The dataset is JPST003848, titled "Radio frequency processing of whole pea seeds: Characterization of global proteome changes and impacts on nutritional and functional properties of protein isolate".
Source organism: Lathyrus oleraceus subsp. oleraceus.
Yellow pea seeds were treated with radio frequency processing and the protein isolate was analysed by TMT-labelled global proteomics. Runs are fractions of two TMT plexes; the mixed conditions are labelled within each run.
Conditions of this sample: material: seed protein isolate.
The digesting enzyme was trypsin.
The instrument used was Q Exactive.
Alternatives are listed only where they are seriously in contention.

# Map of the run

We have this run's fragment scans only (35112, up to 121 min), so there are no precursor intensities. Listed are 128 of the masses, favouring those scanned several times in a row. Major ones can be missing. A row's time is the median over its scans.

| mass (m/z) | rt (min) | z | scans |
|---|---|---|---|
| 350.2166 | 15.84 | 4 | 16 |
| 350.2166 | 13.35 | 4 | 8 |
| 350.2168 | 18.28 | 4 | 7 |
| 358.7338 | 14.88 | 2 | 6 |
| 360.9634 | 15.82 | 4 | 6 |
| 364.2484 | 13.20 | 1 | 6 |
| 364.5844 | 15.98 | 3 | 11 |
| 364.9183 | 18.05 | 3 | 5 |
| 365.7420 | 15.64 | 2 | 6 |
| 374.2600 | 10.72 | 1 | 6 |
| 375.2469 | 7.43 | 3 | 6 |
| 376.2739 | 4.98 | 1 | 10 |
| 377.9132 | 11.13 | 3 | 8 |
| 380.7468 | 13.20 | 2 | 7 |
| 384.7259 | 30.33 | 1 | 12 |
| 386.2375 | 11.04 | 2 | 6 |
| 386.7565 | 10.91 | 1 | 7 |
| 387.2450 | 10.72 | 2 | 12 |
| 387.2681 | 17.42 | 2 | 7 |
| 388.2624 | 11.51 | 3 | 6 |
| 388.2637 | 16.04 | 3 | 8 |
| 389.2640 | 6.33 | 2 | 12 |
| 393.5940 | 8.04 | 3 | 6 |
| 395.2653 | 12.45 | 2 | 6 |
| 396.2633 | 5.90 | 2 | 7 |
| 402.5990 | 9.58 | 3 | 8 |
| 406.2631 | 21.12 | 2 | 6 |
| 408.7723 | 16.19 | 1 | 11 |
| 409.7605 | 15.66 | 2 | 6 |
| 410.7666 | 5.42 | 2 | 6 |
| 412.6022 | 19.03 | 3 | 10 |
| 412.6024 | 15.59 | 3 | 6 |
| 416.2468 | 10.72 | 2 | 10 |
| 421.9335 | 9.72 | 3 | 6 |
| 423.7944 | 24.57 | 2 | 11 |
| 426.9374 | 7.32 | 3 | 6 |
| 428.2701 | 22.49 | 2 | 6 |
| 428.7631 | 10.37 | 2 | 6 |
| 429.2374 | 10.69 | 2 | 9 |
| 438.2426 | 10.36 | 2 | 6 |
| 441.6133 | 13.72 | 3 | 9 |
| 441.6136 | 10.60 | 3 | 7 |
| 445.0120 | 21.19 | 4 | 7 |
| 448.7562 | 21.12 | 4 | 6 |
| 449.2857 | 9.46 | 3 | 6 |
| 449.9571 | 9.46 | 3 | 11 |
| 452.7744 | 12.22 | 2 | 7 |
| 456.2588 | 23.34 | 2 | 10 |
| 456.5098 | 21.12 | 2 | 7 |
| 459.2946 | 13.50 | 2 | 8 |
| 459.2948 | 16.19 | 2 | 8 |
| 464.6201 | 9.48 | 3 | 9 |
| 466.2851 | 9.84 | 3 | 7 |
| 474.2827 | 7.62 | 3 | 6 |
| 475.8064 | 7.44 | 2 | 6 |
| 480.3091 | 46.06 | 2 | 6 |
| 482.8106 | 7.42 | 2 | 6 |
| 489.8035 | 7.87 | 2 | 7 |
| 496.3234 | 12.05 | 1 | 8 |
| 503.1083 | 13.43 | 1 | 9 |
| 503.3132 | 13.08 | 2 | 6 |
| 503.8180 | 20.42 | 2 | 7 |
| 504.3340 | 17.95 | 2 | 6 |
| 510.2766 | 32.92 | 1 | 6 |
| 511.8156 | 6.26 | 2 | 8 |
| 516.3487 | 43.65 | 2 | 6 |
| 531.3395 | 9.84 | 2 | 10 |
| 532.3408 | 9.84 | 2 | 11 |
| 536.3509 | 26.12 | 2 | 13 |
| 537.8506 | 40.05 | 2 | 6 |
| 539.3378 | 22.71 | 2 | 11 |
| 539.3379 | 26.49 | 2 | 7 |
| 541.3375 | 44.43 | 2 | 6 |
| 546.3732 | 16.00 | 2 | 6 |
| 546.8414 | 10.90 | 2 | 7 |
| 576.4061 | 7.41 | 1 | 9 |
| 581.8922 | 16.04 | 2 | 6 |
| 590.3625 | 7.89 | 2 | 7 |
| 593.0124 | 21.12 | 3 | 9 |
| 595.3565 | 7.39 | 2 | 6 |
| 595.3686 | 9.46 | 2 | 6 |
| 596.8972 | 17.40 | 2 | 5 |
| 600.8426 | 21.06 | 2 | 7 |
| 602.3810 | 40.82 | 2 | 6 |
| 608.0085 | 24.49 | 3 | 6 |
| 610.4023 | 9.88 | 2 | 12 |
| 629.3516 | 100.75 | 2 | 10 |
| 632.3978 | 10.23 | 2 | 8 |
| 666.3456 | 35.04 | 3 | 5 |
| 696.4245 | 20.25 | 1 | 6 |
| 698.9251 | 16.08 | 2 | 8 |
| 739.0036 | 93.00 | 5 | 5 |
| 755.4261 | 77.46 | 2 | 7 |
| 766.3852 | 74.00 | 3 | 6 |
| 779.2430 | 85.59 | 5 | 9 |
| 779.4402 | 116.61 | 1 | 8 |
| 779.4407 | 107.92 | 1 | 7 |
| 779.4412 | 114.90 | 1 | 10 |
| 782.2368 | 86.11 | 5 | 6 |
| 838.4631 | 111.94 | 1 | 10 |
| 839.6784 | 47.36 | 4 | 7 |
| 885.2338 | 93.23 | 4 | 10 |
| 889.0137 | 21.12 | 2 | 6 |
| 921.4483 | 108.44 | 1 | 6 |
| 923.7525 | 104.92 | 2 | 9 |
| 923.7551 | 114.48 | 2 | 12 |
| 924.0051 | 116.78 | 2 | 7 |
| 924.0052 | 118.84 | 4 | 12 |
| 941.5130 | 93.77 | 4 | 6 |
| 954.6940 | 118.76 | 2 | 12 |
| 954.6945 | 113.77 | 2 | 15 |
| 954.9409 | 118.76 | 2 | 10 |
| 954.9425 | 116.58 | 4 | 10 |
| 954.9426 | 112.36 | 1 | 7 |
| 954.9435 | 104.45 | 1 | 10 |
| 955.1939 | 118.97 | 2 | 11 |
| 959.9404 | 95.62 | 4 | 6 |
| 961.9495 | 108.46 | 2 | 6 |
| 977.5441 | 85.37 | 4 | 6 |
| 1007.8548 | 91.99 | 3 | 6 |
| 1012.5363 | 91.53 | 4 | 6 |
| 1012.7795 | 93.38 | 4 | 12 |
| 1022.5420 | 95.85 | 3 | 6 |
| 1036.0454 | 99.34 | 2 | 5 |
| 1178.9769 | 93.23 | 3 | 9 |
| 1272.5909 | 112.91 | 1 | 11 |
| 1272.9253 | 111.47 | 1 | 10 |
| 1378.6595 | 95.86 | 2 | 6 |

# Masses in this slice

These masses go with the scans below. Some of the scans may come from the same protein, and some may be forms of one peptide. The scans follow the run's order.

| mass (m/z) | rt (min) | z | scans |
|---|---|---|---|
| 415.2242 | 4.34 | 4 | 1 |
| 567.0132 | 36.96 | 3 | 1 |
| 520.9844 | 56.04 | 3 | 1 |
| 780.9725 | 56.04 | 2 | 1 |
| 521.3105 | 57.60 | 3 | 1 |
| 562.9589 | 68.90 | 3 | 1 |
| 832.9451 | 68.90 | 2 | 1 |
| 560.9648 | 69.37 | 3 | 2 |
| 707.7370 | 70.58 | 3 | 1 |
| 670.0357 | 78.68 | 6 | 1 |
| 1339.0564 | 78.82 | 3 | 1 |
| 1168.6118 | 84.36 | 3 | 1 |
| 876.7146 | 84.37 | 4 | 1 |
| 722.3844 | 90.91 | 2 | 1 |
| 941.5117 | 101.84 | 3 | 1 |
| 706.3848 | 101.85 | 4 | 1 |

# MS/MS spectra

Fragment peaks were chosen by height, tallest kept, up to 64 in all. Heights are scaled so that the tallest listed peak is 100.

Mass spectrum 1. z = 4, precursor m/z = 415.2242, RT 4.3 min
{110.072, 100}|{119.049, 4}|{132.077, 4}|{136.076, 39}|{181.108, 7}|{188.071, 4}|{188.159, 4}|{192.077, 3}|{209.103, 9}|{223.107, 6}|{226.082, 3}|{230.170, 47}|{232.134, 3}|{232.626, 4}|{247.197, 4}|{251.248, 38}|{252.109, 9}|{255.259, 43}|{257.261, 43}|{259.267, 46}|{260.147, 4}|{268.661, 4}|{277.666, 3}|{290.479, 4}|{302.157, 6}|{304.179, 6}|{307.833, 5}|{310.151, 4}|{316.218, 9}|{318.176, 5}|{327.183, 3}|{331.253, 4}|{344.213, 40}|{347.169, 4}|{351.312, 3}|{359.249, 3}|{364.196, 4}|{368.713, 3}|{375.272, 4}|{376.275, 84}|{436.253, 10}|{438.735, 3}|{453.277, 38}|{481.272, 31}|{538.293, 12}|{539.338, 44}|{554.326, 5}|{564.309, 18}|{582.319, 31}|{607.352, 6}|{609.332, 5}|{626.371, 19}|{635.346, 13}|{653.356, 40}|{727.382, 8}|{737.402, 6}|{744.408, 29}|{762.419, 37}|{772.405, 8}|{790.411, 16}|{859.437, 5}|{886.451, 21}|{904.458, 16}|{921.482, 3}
Interpreted peaks: 376.28 (y1 +K(+229.16)); 539.34 (y2 +Y); 626.37 (y3 +S); 344.21 (b1 +(+229.16)-N); 481.27 (b2 +H); 582.32 (b3 +T); 653.36 (b4 +A); 327.18 (b4++); 790.41 (b5 +H); 904.46 (b6 +N); 302.16 (b6+++); 359.25 (y1-NH3); 737.40 (y4-NH3); 368.71 (y4-H2O++); 232.13 (b2-H2O++); 232.63 (b2-NH3++); 564.31 (b3-H2O); 635.35 (b4-H2O); 318.18 (b4-H2O++); 772.41 (b5-H2O); 886.45 (b6-H2O); 316.22 (a1); 453.28 (a2); 554.33 (a3); 762.42 (a5); 181.11 (int(AH-CO)); 209.10 (int(AH)); 252.11 (int(HN)); 310.15 (int(HTA)); 110.07 (immonium H); 136.08 (immonium Y); 230.17 (tag ion)
Leading candidate: (+229.16)-NHTAHNQSYK(+229.16), probability 99%
Source protein: 60S ribosomal protein L29 (KIW84_040885, A0A9D4X6R9)

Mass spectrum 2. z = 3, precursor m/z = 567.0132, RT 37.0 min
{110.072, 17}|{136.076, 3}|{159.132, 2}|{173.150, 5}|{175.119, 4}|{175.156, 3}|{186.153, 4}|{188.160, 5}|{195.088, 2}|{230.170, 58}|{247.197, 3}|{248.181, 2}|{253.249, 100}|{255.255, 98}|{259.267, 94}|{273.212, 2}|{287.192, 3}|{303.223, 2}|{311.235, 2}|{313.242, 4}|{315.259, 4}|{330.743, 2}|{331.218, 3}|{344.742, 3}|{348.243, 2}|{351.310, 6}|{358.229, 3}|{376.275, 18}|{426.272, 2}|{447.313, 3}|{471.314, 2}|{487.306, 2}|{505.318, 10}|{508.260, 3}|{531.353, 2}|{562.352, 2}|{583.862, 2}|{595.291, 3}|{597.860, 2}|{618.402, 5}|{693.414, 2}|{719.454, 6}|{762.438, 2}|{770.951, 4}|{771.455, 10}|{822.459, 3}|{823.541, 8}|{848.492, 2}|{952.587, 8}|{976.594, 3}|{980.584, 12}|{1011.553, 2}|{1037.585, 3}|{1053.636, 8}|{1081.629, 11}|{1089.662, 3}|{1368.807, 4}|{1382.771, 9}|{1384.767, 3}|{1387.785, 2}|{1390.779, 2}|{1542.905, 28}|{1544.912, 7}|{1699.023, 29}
Interpreted peaks: 376.28 (y1 +K(+229.16)); 505.32 (y2 +E); 618.40 (y3 +I); 719.45 (y4 +T); 848.49 (y5 +E); 1011.55 (y6 +Y); 1368.81 (y7 +K(+229.16)); 331.22 (b1 +(+229.16)-T); 344.74 (b2++ +K(+229.16)); 426.27 (b3++ +Y); 980.58 (b4 +E); 1081.63 (b5 +T); 597.86 (b6++ +I); 487.31 (y2-H2O); 303.22 (a1); 823.54 (a3); 952.59 (a4); 1053.64 (a5); 1699.02 (p); 136.08 (immonium Y); 230.17 (tag ion)
Leading candidate: (+229.16)-TK(+229.16)YETIEK(+229.16), probability 90%
Source protein: Convicilin (CVCA, P13915)

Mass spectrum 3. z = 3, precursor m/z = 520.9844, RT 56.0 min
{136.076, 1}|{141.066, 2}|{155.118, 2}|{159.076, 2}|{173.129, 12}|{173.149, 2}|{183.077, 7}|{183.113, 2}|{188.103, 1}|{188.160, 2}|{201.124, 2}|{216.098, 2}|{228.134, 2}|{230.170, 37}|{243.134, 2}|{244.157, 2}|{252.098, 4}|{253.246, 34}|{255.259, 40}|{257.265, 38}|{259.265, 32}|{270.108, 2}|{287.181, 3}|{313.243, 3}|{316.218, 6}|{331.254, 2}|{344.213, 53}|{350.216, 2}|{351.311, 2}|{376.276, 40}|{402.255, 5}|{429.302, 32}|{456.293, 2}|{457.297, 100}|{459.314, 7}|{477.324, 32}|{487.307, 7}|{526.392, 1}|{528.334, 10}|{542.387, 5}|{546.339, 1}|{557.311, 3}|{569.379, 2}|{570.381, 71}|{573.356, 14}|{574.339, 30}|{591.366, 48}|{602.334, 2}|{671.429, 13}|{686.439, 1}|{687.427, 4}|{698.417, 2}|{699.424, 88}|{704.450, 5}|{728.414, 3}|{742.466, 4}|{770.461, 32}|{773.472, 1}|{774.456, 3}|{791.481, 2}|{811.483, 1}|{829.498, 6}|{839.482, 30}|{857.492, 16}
Interpreted peaks: 376.28 (y1 +K(+229.16)); 477.32 (y2 +T); 591.37 (y3 +N); 704.45 (y4 +L); 791.48 (y5 +S); 344.21 (b1 +(+229.16)-N); 457.30 (b2 +I); 570.38 (b3 +L); 699.42 (b4 +E); 770.46 (b5 +A); 857.49 (b6 +S); 459.31 (y2-H2O); 573.36 (y3-H2O); 574.34 (y3-NH3); 287.18 (y3-H2O++); 686.44 (y4-H2O); 687.43 (y4-NH3); 773.47 (y5-H2O); 774.46 (y5-NH3); 839.48 (b6-H2O); 316.22 (a1); 429.30 (a2); 542.39 (a3); 671.43 (a4); 742.47 (a5); 829.50 (a6); 141.07 (int(AS-H2O)); 159.08 (int(AS)); 173.13 (int(SL-CO)); 183.11 (int(SL-H2O)); 188.10 (int(NT-CO)); 201.12 (int(SL)); 216.10 (int(NT)); 228.13 (int(LN)); 243.13 (int(LE)); 230.17 (tag ion)
Leading candidate: (+229.16)-NILEASLNTK(+229.16), probability 99%
Source protein: Convicilin (CVCA, P13915)

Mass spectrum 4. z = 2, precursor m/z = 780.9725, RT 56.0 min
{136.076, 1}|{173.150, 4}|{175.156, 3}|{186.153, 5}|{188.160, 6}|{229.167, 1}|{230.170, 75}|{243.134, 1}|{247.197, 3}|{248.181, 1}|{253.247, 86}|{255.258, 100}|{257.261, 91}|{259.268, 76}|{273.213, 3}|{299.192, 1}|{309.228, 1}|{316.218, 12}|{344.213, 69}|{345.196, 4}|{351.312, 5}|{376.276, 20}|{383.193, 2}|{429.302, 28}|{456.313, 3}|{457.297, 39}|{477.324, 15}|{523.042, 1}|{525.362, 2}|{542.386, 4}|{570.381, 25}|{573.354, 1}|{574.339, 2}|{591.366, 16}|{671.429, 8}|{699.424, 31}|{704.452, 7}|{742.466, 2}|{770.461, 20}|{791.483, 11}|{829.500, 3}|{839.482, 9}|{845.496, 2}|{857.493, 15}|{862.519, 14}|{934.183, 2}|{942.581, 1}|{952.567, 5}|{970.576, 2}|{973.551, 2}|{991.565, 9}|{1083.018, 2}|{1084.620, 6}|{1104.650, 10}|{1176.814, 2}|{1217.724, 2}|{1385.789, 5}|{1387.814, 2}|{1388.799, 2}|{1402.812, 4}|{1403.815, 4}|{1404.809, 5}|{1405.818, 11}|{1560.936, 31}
The same neutral mass as scan 3, at another charge and at about the same time. Shared peaks include that scan's b4, b5, b6, y1, y2, y3, y4 and y5.
Interpreted peaks: 376.28 (y1 +K(+229.16)); 477.32 (y2 +T); 591.37 (y3 +N); 704.45 (y4 +L); 791.48 (y5 +S); 862.52 (y6 +A); 991.57 (y7 +E); 1104.65 (y8 +L); 1217.72 (y9 +I); 344.21 (b1 +(+229.16)-N); 457.30 (b2 +I); 570.38 (b3 +L); 699.42 (b4 +E); 770.46 (b5 +A); 857.49 (b6 +S); 970.58 (b7 +L); 1084.62 (b8 +N); 573.35 (y3-H2O); 574.34 (y3-NH3); 845.50 (y6-NH3); 973.55 (y7-H2O); 839.48 (b6-H2O); 952.57 (b7-H2O); 316.22 (a1); 429.30 (a2); 542.39 (a3); 671.43 (a4); 742.47 (a5); 829.50 (a6); 942.58 (a7); 1560.94 (p); 243.13 (int(LE)); 230.17 (tag ion)
Leading candidate: (+229.16)-NILEASLNTK(+229.16), probability 99%
Source protein: Convicilin (CVCA, P13915)

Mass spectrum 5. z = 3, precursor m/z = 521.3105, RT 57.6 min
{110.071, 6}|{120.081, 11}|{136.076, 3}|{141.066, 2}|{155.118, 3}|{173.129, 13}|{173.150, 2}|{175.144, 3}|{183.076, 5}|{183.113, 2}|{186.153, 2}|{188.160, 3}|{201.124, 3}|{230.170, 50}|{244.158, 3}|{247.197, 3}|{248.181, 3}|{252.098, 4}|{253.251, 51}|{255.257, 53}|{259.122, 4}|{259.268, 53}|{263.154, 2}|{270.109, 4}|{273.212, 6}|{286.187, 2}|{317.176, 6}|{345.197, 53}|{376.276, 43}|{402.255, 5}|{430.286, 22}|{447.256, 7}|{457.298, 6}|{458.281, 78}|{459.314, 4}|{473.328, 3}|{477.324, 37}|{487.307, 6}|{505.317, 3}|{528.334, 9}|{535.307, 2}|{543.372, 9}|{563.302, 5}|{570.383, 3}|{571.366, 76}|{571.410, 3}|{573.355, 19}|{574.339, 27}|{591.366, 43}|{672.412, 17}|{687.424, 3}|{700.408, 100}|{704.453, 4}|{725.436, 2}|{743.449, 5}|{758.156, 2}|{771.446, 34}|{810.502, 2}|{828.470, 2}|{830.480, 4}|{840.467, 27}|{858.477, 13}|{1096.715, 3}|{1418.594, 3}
Compared with scan 3, the neutral mass is about 0.98 Da heavier. The peaks in common include scan 3's y1, y2, y3 and y4. Shifted by that mass: that scan's b1 to 345.20, b2 to 458.28, b3 to 571.37, b4 to 700.41, b5 to 771.45.
Interpreted peaks: 376.28 (y1 +K(+229.16)); 477.32 (y2 +T); 591.37 (y3 +N); 704.45 (y4 +L); 345.20 (b1 +(+229.16)-N(+0.98)); 458.28 (b2 +I); 571.37 (b3 +L); 700.41 (b4 +E); 771.45 (b5 +A); 858.48 (b6 +S); 459.31 (y2-H2O); 573.36 (y3-H2O); 574.34 (y3-NH3); 687.42 (y4-NH3); 840.47 (b6-H2O); 430.29 (a2); 543.37 (a3); 672.41 (a4); 743.45 (a5); 830.48 (a6); 173.13 (int(SL-CO)); 183.11 (int(SL-H2O)); 201.12 (int(SL)); 230.17 (tag ion)
Leading candidate: (+229.16)-N(+0.98)ILEASLNTK(+229.16), probability 99%
Source protein: Convicilin (CVCA, P13915)

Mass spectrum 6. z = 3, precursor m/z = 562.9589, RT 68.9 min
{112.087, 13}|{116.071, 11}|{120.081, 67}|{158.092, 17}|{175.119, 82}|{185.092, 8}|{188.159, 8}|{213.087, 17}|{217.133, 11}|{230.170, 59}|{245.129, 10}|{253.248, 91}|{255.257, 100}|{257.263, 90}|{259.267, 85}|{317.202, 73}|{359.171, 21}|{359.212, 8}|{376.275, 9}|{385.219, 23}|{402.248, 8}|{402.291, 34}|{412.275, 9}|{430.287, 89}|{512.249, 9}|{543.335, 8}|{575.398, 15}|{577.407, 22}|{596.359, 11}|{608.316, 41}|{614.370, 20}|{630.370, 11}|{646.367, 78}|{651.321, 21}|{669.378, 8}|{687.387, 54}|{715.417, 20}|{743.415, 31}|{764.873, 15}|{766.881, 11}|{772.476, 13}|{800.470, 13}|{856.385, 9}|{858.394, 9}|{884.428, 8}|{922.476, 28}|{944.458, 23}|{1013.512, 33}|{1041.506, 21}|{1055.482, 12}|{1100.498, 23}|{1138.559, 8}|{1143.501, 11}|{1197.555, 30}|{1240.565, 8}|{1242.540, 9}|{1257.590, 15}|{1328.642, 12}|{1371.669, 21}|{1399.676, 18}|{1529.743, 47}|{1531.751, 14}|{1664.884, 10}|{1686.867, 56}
Interpreted peaks: 175.12 (y1 +R); 402.25 (y3 +NL); 646.37 (y5 +PF); 944.46 (y7 +FE(+21.98)); 1257.59 (y10 +PSE); 317.20 (b1 +(+229.16)-S); 430.29 (b2 +L); 614.37 (b4 +PS); 743.42 (b5 +E); 1041.51 (b7 +FE(+21.98)); 1138.56 (b8 +P); 1399.68 (b10 +FN); 158.09 (y1-NH3); 385.22 (y3-NH3); 1143.50 (y9-NH3); 1240.57 (y10-NH3); 412.28 (b2-H2O); 596.36 (b4-H2O); 402.29 (a2); 715.42 (a5); 1013.51 (a7); 1371.67 (a10); 1686.87 (p); 359.17 (int(PFN)); 112.09 (immonium R-NH3); 120.08 (immonium F); 230.17 (tag ion)
Leading candidate: (+229.16)-SLPSEFEPFNLR and a sodium ion in place of a proton (+21.982 Da), position not fixed by the fragments, probability 90%
Source protein: Convicilin (CVCA, P13915)

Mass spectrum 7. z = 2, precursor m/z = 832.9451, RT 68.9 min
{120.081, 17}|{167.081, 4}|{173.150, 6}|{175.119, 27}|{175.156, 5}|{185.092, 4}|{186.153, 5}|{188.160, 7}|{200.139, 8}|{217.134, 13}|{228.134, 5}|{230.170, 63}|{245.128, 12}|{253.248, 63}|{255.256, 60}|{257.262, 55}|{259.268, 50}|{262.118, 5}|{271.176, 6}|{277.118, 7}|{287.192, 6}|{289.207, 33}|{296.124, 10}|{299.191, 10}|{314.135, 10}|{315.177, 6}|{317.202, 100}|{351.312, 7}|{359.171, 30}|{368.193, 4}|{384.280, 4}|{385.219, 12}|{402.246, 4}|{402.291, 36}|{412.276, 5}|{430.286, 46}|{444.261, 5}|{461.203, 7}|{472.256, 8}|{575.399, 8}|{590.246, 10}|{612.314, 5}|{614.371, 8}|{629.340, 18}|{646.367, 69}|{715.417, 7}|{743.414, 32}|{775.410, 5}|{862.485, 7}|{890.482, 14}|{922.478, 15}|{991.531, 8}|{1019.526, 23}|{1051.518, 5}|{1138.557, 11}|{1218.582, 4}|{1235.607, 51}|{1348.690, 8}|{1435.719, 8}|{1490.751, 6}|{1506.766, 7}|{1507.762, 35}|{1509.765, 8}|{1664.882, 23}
Against scan 6, this peptide measures about 21.98 Da lighter. The peaks in common include scan 6's b1, b2, b4, b5, y1, y3 and y5. Shifted by that mass: scan 6's b7 to 1019.53, y7 to 922.48, y10 to 1235.61.
Interpreted peaks: 175.12 (y1 +R); 402.25 (y3 +NL); 646.37 (y5 +PF); 775.41 (y6 +E); 922.48 (y7 +F); 1051.52 (y8 +E); 1138.56 (y9 +S); 1235.61 (y10 +P); 1348.69 (y11 +L); 317.20 (b1 +(+229.16)-S); 430.29 (b2 +L); 614.37 (b4 +PS); 743.41 (b5 +E); 890.48 (b6 +F); 1019.53 (b7 +E); 271.18 (y2-NH3); 385.22 (y3-NH3); 629.34 (y5-NH3); 1218.58 (y10-NH3); 412.28 (b2-H2O); 289.21 (a1); 402.29 (a2); 715.42 (a5); 862.49 (a6); 991.53 (a7); 1664.88 (p); 167.08 (int(PS-H2O)); 185.09 (int(PS)); 200.14 (int(NL-CO)); 217.13 (int(PF-CO)); 228.13 (int(NL)); 245.13 (int(PF)); 262.12 (int(FN)); 277.12 (int(EF)); 296.12 (int(PSE-H2O)); 314.14 (int(PSE)); 359.17 (int(PFN)); 461.20 (int(PSEF)); 472.26 (int(PFNL)); 590.25 (int(PSEFE)); 120.08 (immonium F); 230.17 (tag ion)
Leading candidate: (+229.16)-SLPSEFEPFNLR, probability 99%
Source protein: Convicilin (CVCA, P13915)

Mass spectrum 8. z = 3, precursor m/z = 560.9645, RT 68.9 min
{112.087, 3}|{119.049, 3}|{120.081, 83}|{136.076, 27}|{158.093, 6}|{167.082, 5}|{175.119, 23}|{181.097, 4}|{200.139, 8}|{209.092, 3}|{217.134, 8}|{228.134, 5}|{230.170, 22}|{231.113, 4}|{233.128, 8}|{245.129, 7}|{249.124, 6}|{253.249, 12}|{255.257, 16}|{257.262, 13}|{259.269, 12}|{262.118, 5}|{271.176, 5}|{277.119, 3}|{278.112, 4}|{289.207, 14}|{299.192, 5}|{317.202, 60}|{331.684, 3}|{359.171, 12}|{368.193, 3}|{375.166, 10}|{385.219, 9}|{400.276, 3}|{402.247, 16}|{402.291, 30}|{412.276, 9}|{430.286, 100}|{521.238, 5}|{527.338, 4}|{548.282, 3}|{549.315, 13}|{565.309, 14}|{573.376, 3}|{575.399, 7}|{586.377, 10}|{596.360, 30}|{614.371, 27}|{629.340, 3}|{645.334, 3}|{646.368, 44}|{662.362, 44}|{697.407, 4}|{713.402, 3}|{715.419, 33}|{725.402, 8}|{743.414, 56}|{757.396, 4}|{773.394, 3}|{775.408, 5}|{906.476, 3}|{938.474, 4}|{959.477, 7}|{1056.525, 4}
Interpreted peaks: 175.12 (y1 +R); 402.25 (y3 +NL); 549.32 (y4 +F); 662.36 (y5 +P(+15.99)); 331.68 (y5++); 938.47 (y7 +FE); 317.20 (b1 +(+229.16)-S); 430.29 (b2 +L); 527.34 (b3 +P); 614.37 (b4 +S); 743.41 (b5 +E); 158.09 (y1-NH3); 271.18 (y2-NH3); 385.22 (y3-NH3); 645.33 (y5-NH3); 773.39 (y6-H2O); 412.28 (b2-H2O); 596.36 (b4-H2O); 725.40 (b5-H2O); 289.21 (a1); 402.29 (a2); 586.38 (a4); 715.42 (a5); 200.14 (int(NL-CO)); 228.13 (int(NL)); 249.12 (int(EF-CO)); 262.12 (int(FN)); 277.12 (int(EF)); 375.17 (int(P(+15.99)FN)); 112.09 (immonium R-NH3); 120.08 (immonium F); 230.17 (tag ion)
Leading candidate: (+229.16)-SLPSEFEP(+15.99)FNLR, probability 40%
Source protein: Convicilin (CVCA, P13915), if the peptide is right

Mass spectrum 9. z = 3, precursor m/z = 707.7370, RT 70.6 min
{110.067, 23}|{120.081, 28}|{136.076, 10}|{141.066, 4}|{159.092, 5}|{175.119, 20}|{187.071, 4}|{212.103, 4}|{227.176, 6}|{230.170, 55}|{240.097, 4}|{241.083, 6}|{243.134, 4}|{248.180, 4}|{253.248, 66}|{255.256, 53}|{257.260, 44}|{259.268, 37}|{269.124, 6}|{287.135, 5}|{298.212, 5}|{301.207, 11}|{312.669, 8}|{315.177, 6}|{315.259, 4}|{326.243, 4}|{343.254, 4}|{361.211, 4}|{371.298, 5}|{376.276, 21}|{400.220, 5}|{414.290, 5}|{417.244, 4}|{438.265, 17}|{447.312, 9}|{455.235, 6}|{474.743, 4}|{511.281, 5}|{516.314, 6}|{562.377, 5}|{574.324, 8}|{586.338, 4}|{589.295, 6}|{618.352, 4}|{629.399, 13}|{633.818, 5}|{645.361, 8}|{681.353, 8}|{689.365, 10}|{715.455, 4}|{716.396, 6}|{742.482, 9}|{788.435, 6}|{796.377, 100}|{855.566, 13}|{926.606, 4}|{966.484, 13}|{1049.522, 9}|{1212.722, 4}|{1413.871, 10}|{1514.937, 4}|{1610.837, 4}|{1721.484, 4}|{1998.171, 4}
Interpreted peaks: 175.12 (y1 +R); 417.24 (y3 +LE); 516.31 (y4 +V); 629.40 (y5 +L); 742.48 (y6 +I); 855.57 (y7 +L); 926.61 (y8 +A); 1212.72 (y11 +GTQ); 301.21 (b1 +(+229.16)-A); 438.27 (b2 +H); 312.67 (b4++ +GE); 681.35 (b5 +G); 796.38 (b6 +D); 455.24 (b7++ +L); 966.48 (b8 +G); 633.82 (b11++ +TQA); 287.14 (y2-NH3); 400.22 (y3-NH3); 474.74 (b8-H2O++); 1049.52 (b9-H2O); 589.30 (b10-H2O++); 298.21 (int(ALI)); 326.24 (int(ILV)); 230.17 (tag ion)
Leading candidate: (+229.16)-AHGEGDLGTQALILVLER, probability 99%
Source protein: 3-hydroxyisobutyrate dehydrogenase-like 1, mitochondrial (KIW84_070474, A0A9D4VGU5)

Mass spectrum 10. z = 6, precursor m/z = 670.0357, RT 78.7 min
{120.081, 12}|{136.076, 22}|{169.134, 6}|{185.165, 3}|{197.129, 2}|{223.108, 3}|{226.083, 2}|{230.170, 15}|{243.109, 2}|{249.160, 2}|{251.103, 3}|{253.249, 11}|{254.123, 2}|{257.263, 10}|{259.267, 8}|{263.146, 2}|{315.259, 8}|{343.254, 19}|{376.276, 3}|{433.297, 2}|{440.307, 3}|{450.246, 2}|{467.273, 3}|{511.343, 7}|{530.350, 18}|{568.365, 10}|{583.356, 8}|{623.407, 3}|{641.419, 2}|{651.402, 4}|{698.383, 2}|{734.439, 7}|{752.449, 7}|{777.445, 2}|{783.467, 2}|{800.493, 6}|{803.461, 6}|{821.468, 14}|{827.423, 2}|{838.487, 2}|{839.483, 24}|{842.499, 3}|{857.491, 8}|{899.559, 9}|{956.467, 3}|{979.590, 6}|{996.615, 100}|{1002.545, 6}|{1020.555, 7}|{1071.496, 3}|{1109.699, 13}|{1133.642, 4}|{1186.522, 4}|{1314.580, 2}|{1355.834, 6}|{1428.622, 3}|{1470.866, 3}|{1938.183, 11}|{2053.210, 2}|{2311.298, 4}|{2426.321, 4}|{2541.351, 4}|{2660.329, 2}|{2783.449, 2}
Interpreted peaks: 376.28 (y1 +K(+229.16)); 433.30 (y2 +G); 530.35 (y3 +P); 800.49 (y5 +NR); 899.56 (y6 +V); 996.62 (y7 +P); 1109.70 (y8 +I); 1355.83 (y10 +FV); 1470.87 (y11 +D); 1938.18 (y15); 2053.21 (y16 +D); 2311.30 (y18 +EE); 2426.32 (y19 +D); 2541.35 (y20 +D); 2783.45 (y22 +NQ); 343.25 (b1 +(+229.16)-I); 440.31 (b2 +P); 511.34 (b3 +A); 568.37 (b4 +G); 857.49 (b7 +TTS); 1020.56 (b8 +Y); 1133.64 (b9 +L); 2660.33 (b22); 783.47 (y5-NH3); 979.59 (y7-NH3); 651.40 (b5-H2O); 752.45 (b6-H2O); 839.48 (b7-H2O); 1002.55 (b8-H2O); 315.26 (a1); 169.13 (int(PV-CO)); 197.13 (int(PV)); 223.11 (int(SY-CO)); 243.11 (int(NQ)); 251.10 (int(SY)); 467.27 (int(PVNR)); 120.08 (immonium F); 136.08 (immonium Y); 230.17 (tag ion)
Leading candidate: (+229.16)-IPAGTTSYLVNQDDEEDLRVVDFVIPVNRPGK(+229.16), probability 99%
Source protein: Convicilin (CVCA, P13915)

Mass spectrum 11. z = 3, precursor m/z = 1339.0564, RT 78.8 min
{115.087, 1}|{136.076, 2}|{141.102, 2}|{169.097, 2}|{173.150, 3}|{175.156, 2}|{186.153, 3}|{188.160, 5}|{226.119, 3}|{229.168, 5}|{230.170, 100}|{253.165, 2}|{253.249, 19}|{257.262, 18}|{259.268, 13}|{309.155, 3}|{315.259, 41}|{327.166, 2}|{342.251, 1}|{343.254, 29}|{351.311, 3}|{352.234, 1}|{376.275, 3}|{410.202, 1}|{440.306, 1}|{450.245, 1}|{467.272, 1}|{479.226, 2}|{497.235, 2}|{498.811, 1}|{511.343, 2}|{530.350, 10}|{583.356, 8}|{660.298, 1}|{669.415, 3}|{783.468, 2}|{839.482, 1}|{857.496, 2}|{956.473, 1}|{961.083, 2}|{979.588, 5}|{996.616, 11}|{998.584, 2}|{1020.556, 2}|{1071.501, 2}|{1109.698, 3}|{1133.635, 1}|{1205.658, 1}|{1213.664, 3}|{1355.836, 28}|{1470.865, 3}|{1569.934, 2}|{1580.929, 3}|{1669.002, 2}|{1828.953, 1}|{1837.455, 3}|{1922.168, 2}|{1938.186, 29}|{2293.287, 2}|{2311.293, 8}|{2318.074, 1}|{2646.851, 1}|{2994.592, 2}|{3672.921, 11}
The same neutral mass as scan 10, in a different charge state and at about the same time. Shared peaks include that scan's y1, y3, y7, y8, y10, y11, y15 and y18.
Interpreted peaks: 376.28 (y1 +K(+229.16)); 530.35 (y3 +PG); 996.62 (y7); 498.81 (y7++); 1109.70 (y8 +I); 1355.84 (y10 +FV); 1470.87 (y11 +D); 1569.93 (y12 +V); 1669.00 (y13 +V); 1938.19 (y15 +LR); 2311.29 (y18 +EED); 1213.66 (y19++ +D); 3672.92 (y31); 343.25 (b1 +(+229.16)-I); 440.31 (b2 +P); 511.34 (b3 +A); 669.42 (b5 +GT); 857.50 (b7 +TS); 1020.56 (b8 +Y); 1133.64 (b9 +L); 783.47 (y5-NH3); 979.59 (y7-NH3); 961.08 (y15-NH3++); 2293.29 (y18-H2O); 839.48 (b7-H2O); 315.26 (a1); 141.10 (int(PA-CO)); 169.10 (int(PA)); 226.12 (int(PAG)); 327.17 (int(PAGT)); 467.27 (int(PVNR)); 136.08 (immonium Y); 230.17 (tag ion)
Leading candidate: (+229.16)-IPAGTTSYLVNQDDEEDLRVVDFVIPVNRPGK(+229.16), probability 99%
Source protein: Convicilin (CVCA, P13915)

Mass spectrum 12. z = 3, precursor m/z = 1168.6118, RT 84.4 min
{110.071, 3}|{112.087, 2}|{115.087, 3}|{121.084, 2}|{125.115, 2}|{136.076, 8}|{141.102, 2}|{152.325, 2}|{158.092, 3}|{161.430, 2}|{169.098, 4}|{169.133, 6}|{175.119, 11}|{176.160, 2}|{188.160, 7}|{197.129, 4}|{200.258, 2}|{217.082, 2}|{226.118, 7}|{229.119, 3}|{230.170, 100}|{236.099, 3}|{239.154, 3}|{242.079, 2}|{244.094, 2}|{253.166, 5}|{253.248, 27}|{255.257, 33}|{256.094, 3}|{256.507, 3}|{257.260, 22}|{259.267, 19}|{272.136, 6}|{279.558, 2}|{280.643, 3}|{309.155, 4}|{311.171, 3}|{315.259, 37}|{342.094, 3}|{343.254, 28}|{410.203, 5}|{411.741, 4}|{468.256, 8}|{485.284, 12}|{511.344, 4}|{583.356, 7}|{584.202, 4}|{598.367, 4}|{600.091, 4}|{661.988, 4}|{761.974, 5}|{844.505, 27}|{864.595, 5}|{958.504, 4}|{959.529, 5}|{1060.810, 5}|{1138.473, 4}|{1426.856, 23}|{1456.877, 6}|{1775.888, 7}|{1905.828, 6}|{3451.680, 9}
Compared with scan 11, the neutral mass is about 511.33 Da lighter. Recurring here: scan 11's b1 and b3. Shifted by that mass: scan 11's y7 to 485.28 (y4 here), y8 to 598.37 (y5 here), y10 to 844.51 (y7 here), y11 to 959.53 (y8 here), y15 to 1426.86 (y12 here).
Interpreted peaks: 175.12 (y1 +R); 485.28 (y4 +PVN); 598.37 (y5 +I); 844.51 (y7 +FV); 959.53 (y8 +D); 1426.86 (y12); 343.25 (b1 +(+229.16)-I); 511.34 (b3 +PA); 158.09 (y1-NH3); 272.14 (y2-NH3); 468.26 (y4-NH3); 315.26 (a1); 226.12 (int(PAG)); 311.17 (int(PVN)); 112.09 (immonium R-NH3); 136.08 (immonium Y); 230.17 (tag ion)
Leading candidate: (+229.16)-IPAGTTSYLVNQDDEEDLRVVDFVIPVNR, probability 90%
Source protein: Convicilin (CVCA, P13915)

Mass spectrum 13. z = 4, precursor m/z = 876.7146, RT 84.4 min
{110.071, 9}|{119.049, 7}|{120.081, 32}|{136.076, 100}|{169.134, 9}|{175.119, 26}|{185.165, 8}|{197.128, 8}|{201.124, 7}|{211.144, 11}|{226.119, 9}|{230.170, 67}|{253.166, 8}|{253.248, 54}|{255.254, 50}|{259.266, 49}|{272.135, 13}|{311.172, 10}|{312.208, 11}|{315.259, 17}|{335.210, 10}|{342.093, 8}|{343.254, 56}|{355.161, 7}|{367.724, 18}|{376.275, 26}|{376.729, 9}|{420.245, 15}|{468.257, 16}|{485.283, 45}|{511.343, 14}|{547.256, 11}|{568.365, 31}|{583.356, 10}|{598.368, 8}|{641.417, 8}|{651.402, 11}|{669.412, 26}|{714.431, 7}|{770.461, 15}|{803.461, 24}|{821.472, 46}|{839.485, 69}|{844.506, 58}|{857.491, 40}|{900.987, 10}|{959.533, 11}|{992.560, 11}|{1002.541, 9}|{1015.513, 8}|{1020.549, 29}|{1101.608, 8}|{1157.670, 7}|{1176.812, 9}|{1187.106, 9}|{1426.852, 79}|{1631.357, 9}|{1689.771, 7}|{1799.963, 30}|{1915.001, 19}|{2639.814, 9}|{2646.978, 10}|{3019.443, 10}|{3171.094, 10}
The same neutral mass as scan 12, at another charge and at about the same time. The peaks in common include that scan's b1, b3, y1, y4, y5, y7, y8 and y12.
Interpreted peaks: 175.12 (y1 +R); 485.28 (y4 +PVN); 598.37 (y5 +I); 844.51 (y7 +FV); 959.53 (y8 +D); 1157.67 (y10 +VV); 1426.85 (y12 +LR); 1799.96 (y15 +EED); 1915.00 (y16 +D); 1015.51 (y17++ +D); 343.25 (b1 +(+229.16)-I); 511.34 (b3 +PA); 568.37 (b4 +G); 669.41 (b5 +T); 770.46 (b6 +T); 857.49 (b7 +S); 1020.55 (b8 +Y); 272.14 (y2-NH3); 468.26 (y4-NH3); 651.40 (b5-H2O); 839.49 (b7-H2O); 1002.54 (b8-H2O); 315.26 (a1); 641.42 (a5); 992.56 (a8); 169.13 (int(PV-CO)); 197.13 (int(PV)); 211.14 (int(IP)); 226.12 (int(PAG)); 311.17 (int(PVN)); 120.08 (immonium F); 136.08 (immonium Y); 230.17 (tag ion)
Leading candidate: (+229.16)-IPAGTTSYLVNQDDEEDLRVVDFVIPVNR, probability 99%
Source protein: Convicilin (CVCA, P13915)

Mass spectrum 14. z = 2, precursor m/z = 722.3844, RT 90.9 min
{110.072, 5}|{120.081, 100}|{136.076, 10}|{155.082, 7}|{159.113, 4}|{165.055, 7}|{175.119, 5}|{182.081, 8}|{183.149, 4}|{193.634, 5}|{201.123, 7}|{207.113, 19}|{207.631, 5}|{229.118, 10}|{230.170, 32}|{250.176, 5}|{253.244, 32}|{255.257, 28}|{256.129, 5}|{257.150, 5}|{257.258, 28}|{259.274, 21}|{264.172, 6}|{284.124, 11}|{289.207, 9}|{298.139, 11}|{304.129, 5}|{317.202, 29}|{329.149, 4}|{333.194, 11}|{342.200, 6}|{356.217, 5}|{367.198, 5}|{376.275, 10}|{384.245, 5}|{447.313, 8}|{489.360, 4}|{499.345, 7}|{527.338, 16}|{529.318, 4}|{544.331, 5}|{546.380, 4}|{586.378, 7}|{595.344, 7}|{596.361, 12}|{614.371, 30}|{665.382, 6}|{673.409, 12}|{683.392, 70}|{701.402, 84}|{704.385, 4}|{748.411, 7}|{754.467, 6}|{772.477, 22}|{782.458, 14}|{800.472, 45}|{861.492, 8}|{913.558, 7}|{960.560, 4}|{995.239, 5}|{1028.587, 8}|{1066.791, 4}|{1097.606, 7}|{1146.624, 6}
Interpreted peaks: 182.08 (y1 +Y); 329.15 (y2 +F); 317.20 (b1 +(+229.16)-S); 527.34 (b3 +PL); 614.37 (b4 +S); 701.40 (b5 +S); 800.47 (b6 +V); 913.56 (b7 +L); 1028.59 (b8 +D); 596.36 (b4-H2O); 683.39 (b5-H2O); 782.46 (b6-H2O); 1097.61 (b9-H2O); 289.21 (a1); 499.35 (a3); 586.38 (a4); 673.41 (a5); 772.48 (a6); 201.12 (int(LS)); 229.12 (int(LD)); 120.08 (immonium F); 136.08 (immonium Y); 230.17 (tag ion)
Leading candidate: (+229.16)-SPLSSVLDSFY, probability 99%
Source protein: Convicilin (CVCA, P13915)

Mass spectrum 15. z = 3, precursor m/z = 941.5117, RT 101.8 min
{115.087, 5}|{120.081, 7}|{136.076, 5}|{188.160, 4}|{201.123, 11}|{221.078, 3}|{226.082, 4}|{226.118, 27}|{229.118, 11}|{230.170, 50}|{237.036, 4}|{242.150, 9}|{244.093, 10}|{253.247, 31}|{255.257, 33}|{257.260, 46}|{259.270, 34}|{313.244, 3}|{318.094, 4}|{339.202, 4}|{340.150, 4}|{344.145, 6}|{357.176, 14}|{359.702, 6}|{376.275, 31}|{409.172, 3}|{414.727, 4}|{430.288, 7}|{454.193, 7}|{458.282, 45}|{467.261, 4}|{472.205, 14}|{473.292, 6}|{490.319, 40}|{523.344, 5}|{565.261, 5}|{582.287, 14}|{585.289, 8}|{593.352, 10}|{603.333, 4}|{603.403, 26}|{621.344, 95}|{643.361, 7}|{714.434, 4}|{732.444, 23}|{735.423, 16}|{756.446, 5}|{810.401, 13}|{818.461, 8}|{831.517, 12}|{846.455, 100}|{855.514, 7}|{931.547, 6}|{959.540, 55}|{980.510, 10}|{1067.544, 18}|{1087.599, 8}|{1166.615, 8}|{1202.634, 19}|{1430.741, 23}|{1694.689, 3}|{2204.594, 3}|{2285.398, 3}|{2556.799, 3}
Interpreted peaks: 376.28 (y1 +K[+229.1629]); 490.32 (y2 +N); 603.40 (y3 +I); 732.44 (y4 +E); 831.52 (y5 +V); 980.51 (y6 +C[+45.9877]); 1067.54 (y7 +S); 1166.62 (y8 +V); 458.28 (b1 +[+229.1629]-K[+100.0160]); 621.34 (b2 +Y); 359.70 (b3++ +P); 846.46 (b4 +Q); 959.54 (b5 +L); 1087.60 (b6 +Q); 1202.63 (b7 +D); 1430.74 (b9 +LD); 473.29 (y2-NH3); 714.43 (y4-H2O); 603.33 (b2-H2O); 414.73 (b4-H2O++); 430.29 (a1); 593.35 (a2); 818.46 (a4); 931.55 (a5); 201.12 (int(DL-CO)); 226.12 (int(PQ)); 229.12 (int(DL)); 237.04 (int(SC[+45.9877])); 242.15 (int(QL)); 244.09 (int(QD)); 339.20 (int(PQL)); 344.15 (int(DLD)); 357.18 (int(LQD)); 467.26 (int(PQLQ)); 472.21 (int(QDLD)); 582.29 (int(PQLQD)); 136.08 (immonium Y); 230.17 (tag ion)
Leading candidate: [+229.1629]-K[+100.0160]YPQLQDLDILVSC[+45.9877]VEINK[+229.1629], probability 40%
Source protein: Convicilin (CVCA, P13915), if the peptide is right

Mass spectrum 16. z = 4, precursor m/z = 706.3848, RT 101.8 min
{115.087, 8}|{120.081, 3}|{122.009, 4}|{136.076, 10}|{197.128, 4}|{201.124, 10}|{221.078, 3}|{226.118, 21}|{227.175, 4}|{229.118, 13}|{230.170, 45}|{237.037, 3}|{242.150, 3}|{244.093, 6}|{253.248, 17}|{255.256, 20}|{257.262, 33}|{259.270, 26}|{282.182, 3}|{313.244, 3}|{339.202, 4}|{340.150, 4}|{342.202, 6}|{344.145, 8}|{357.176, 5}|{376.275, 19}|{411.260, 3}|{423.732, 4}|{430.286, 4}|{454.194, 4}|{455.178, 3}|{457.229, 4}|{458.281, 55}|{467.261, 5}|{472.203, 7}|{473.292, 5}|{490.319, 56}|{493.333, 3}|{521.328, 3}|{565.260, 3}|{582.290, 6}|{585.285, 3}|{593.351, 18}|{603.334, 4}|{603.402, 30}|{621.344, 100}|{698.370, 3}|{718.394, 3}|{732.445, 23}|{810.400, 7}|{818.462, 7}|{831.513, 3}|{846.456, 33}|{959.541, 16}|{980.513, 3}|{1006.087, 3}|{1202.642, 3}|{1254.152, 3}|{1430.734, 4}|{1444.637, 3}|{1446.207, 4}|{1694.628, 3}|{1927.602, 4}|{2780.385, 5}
Interpreted peaks: 376.28 (y1 +K[+229.1629]); 490.32 (y2 +N); 603.40 (y3 +I); 732.45 (y4 +E); 831.51 (y5 +V); 980.51 (y6 +C[+45.9877]); 458.28 (b1 +[+229.1629]-K[+100.0160]); 621.34 (b2 +Y); 718.39 (b3 +P); 846.46 (b4 +Q); 423.73 (b4++); 959.54 (b5 +L); 1430.73 (b9); 473.29 (y2-NH3); 603.33 (b2-H2O); 430.29 (a1); 593.35 (a2); 818.46 (a4); 201.12 (int(DL-CO)); 226.12 (int(PQ)); 227.18 (int(IL)); 229.12 (int(DL)); 237.04 (int(SC[+45.9877])); 242.15 (int(QL)); 244.09 (int(QD)); 339.20 (int(PQL)); 342.20 (int(LDI)); 344.15 (int(DLD)); 357.18 (int(LQD)); 457.23 (int(DLDI)); 467.26 (int(PQLQ)); 472.20 (int(QDLD)); 582.29 (int(PQLQD)); 136.08 (immonium Y); 230.17 (tag ion)
Leading candidate: [+229.1629]-K[+100.0160]YPQLQDLDILVSC[+45.9877]VEINK[+229.1629], probability 40%
Source protein: Convicilin (CVCA, P13915), if the peptide is right

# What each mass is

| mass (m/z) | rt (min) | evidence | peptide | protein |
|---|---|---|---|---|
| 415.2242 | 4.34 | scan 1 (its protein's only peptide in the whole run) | (+229.16)-NHTAHNQSYK(+229.16) | 60S ribosomal protein L29 (A0A9D4X6R9) (rests on one peptide) |
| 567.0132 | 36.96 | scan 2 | (+229.16)-TK(+229.16)YETIEK(+229.16) | CVCA |
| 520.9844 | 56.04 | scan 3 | (+229.16)-NILEASLNTK(+229.16) | CVCA |
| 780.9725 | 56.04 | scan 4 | (+229.16)-NILEASLNTK(+229.16) | CVCA |
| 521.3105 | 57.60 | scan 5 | (+229.16)-N(+0.98)ILEASLNTK(+229.16) | CVCA |
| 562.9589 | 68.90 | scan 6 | (+229.16)-SLPSEFEPFNLR and a sodium ion in place of a proton (+21.982 Da), position not fixed by the fragments | CVCA |
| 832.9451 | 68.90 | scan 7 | (+229.16)-SLPSEFEPFNLR | CVCA |
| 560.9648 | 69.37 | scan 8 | (+229.16)-SLPSEFEP(+15.99)FNLR (only a guess) | CVCA, if the peptide is right |
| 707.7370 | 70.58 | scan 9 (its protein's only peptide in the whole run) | (+229.16)-AHGEGDLGTQALILVLER | 3-hydroxyisobutyrate dehydrogenase-like 1, mitochondrial (A0A9D4VGU5) (rests on one peptide) |
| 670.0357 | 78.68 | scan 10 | (+229.16)-IPAGTTSYLVNQDDEEDLRVVDFVIPVNRPGK(+229.16) | CVCA |
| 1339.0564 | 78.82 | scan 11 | (+229.16)-IPAGTTSYLVNQDDEEDLRVVDFVIPVNRPGK(+229.16) | CVCA |
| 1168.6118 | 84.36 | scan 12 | (+229.16)-IPAGTTSYLVNQDDEEDLRVVDFVIPVNR | CVCA |
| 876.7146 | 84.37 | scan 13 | (+229.16)-IPAGTTSYLVNQDDEEDLRVVDFVIPVNR | CVCA |
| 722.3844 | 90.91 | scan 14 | (+229.16)-SPLSSVLDSFY | CVCA |
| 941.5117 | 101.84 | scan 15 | [+229.1629]-K[+100.0160]YPQLQDLDILVSC[+45.9877]VEINK[+229.1629] (only a guess) | CVCA, if the peptide is right |
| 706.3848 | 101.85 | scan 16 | [+229.1629]-K[+100.0160]YPQLQDLDILVSC[+45.9877]VEINK[+229.1629] (only a guess) | CVCA, if the peptide is right |

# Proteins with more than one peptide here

- Scans 2, 3, 4, 5, 6, 7, 10, 11, 12, 13 and 14: 6 peptides of Convicilin (CVCA, P13915). These scans cover residues 246-277, 297-312, 362-373 and 561-571 of its 571 residues. Scans 8, 15 and 16 may belong here too.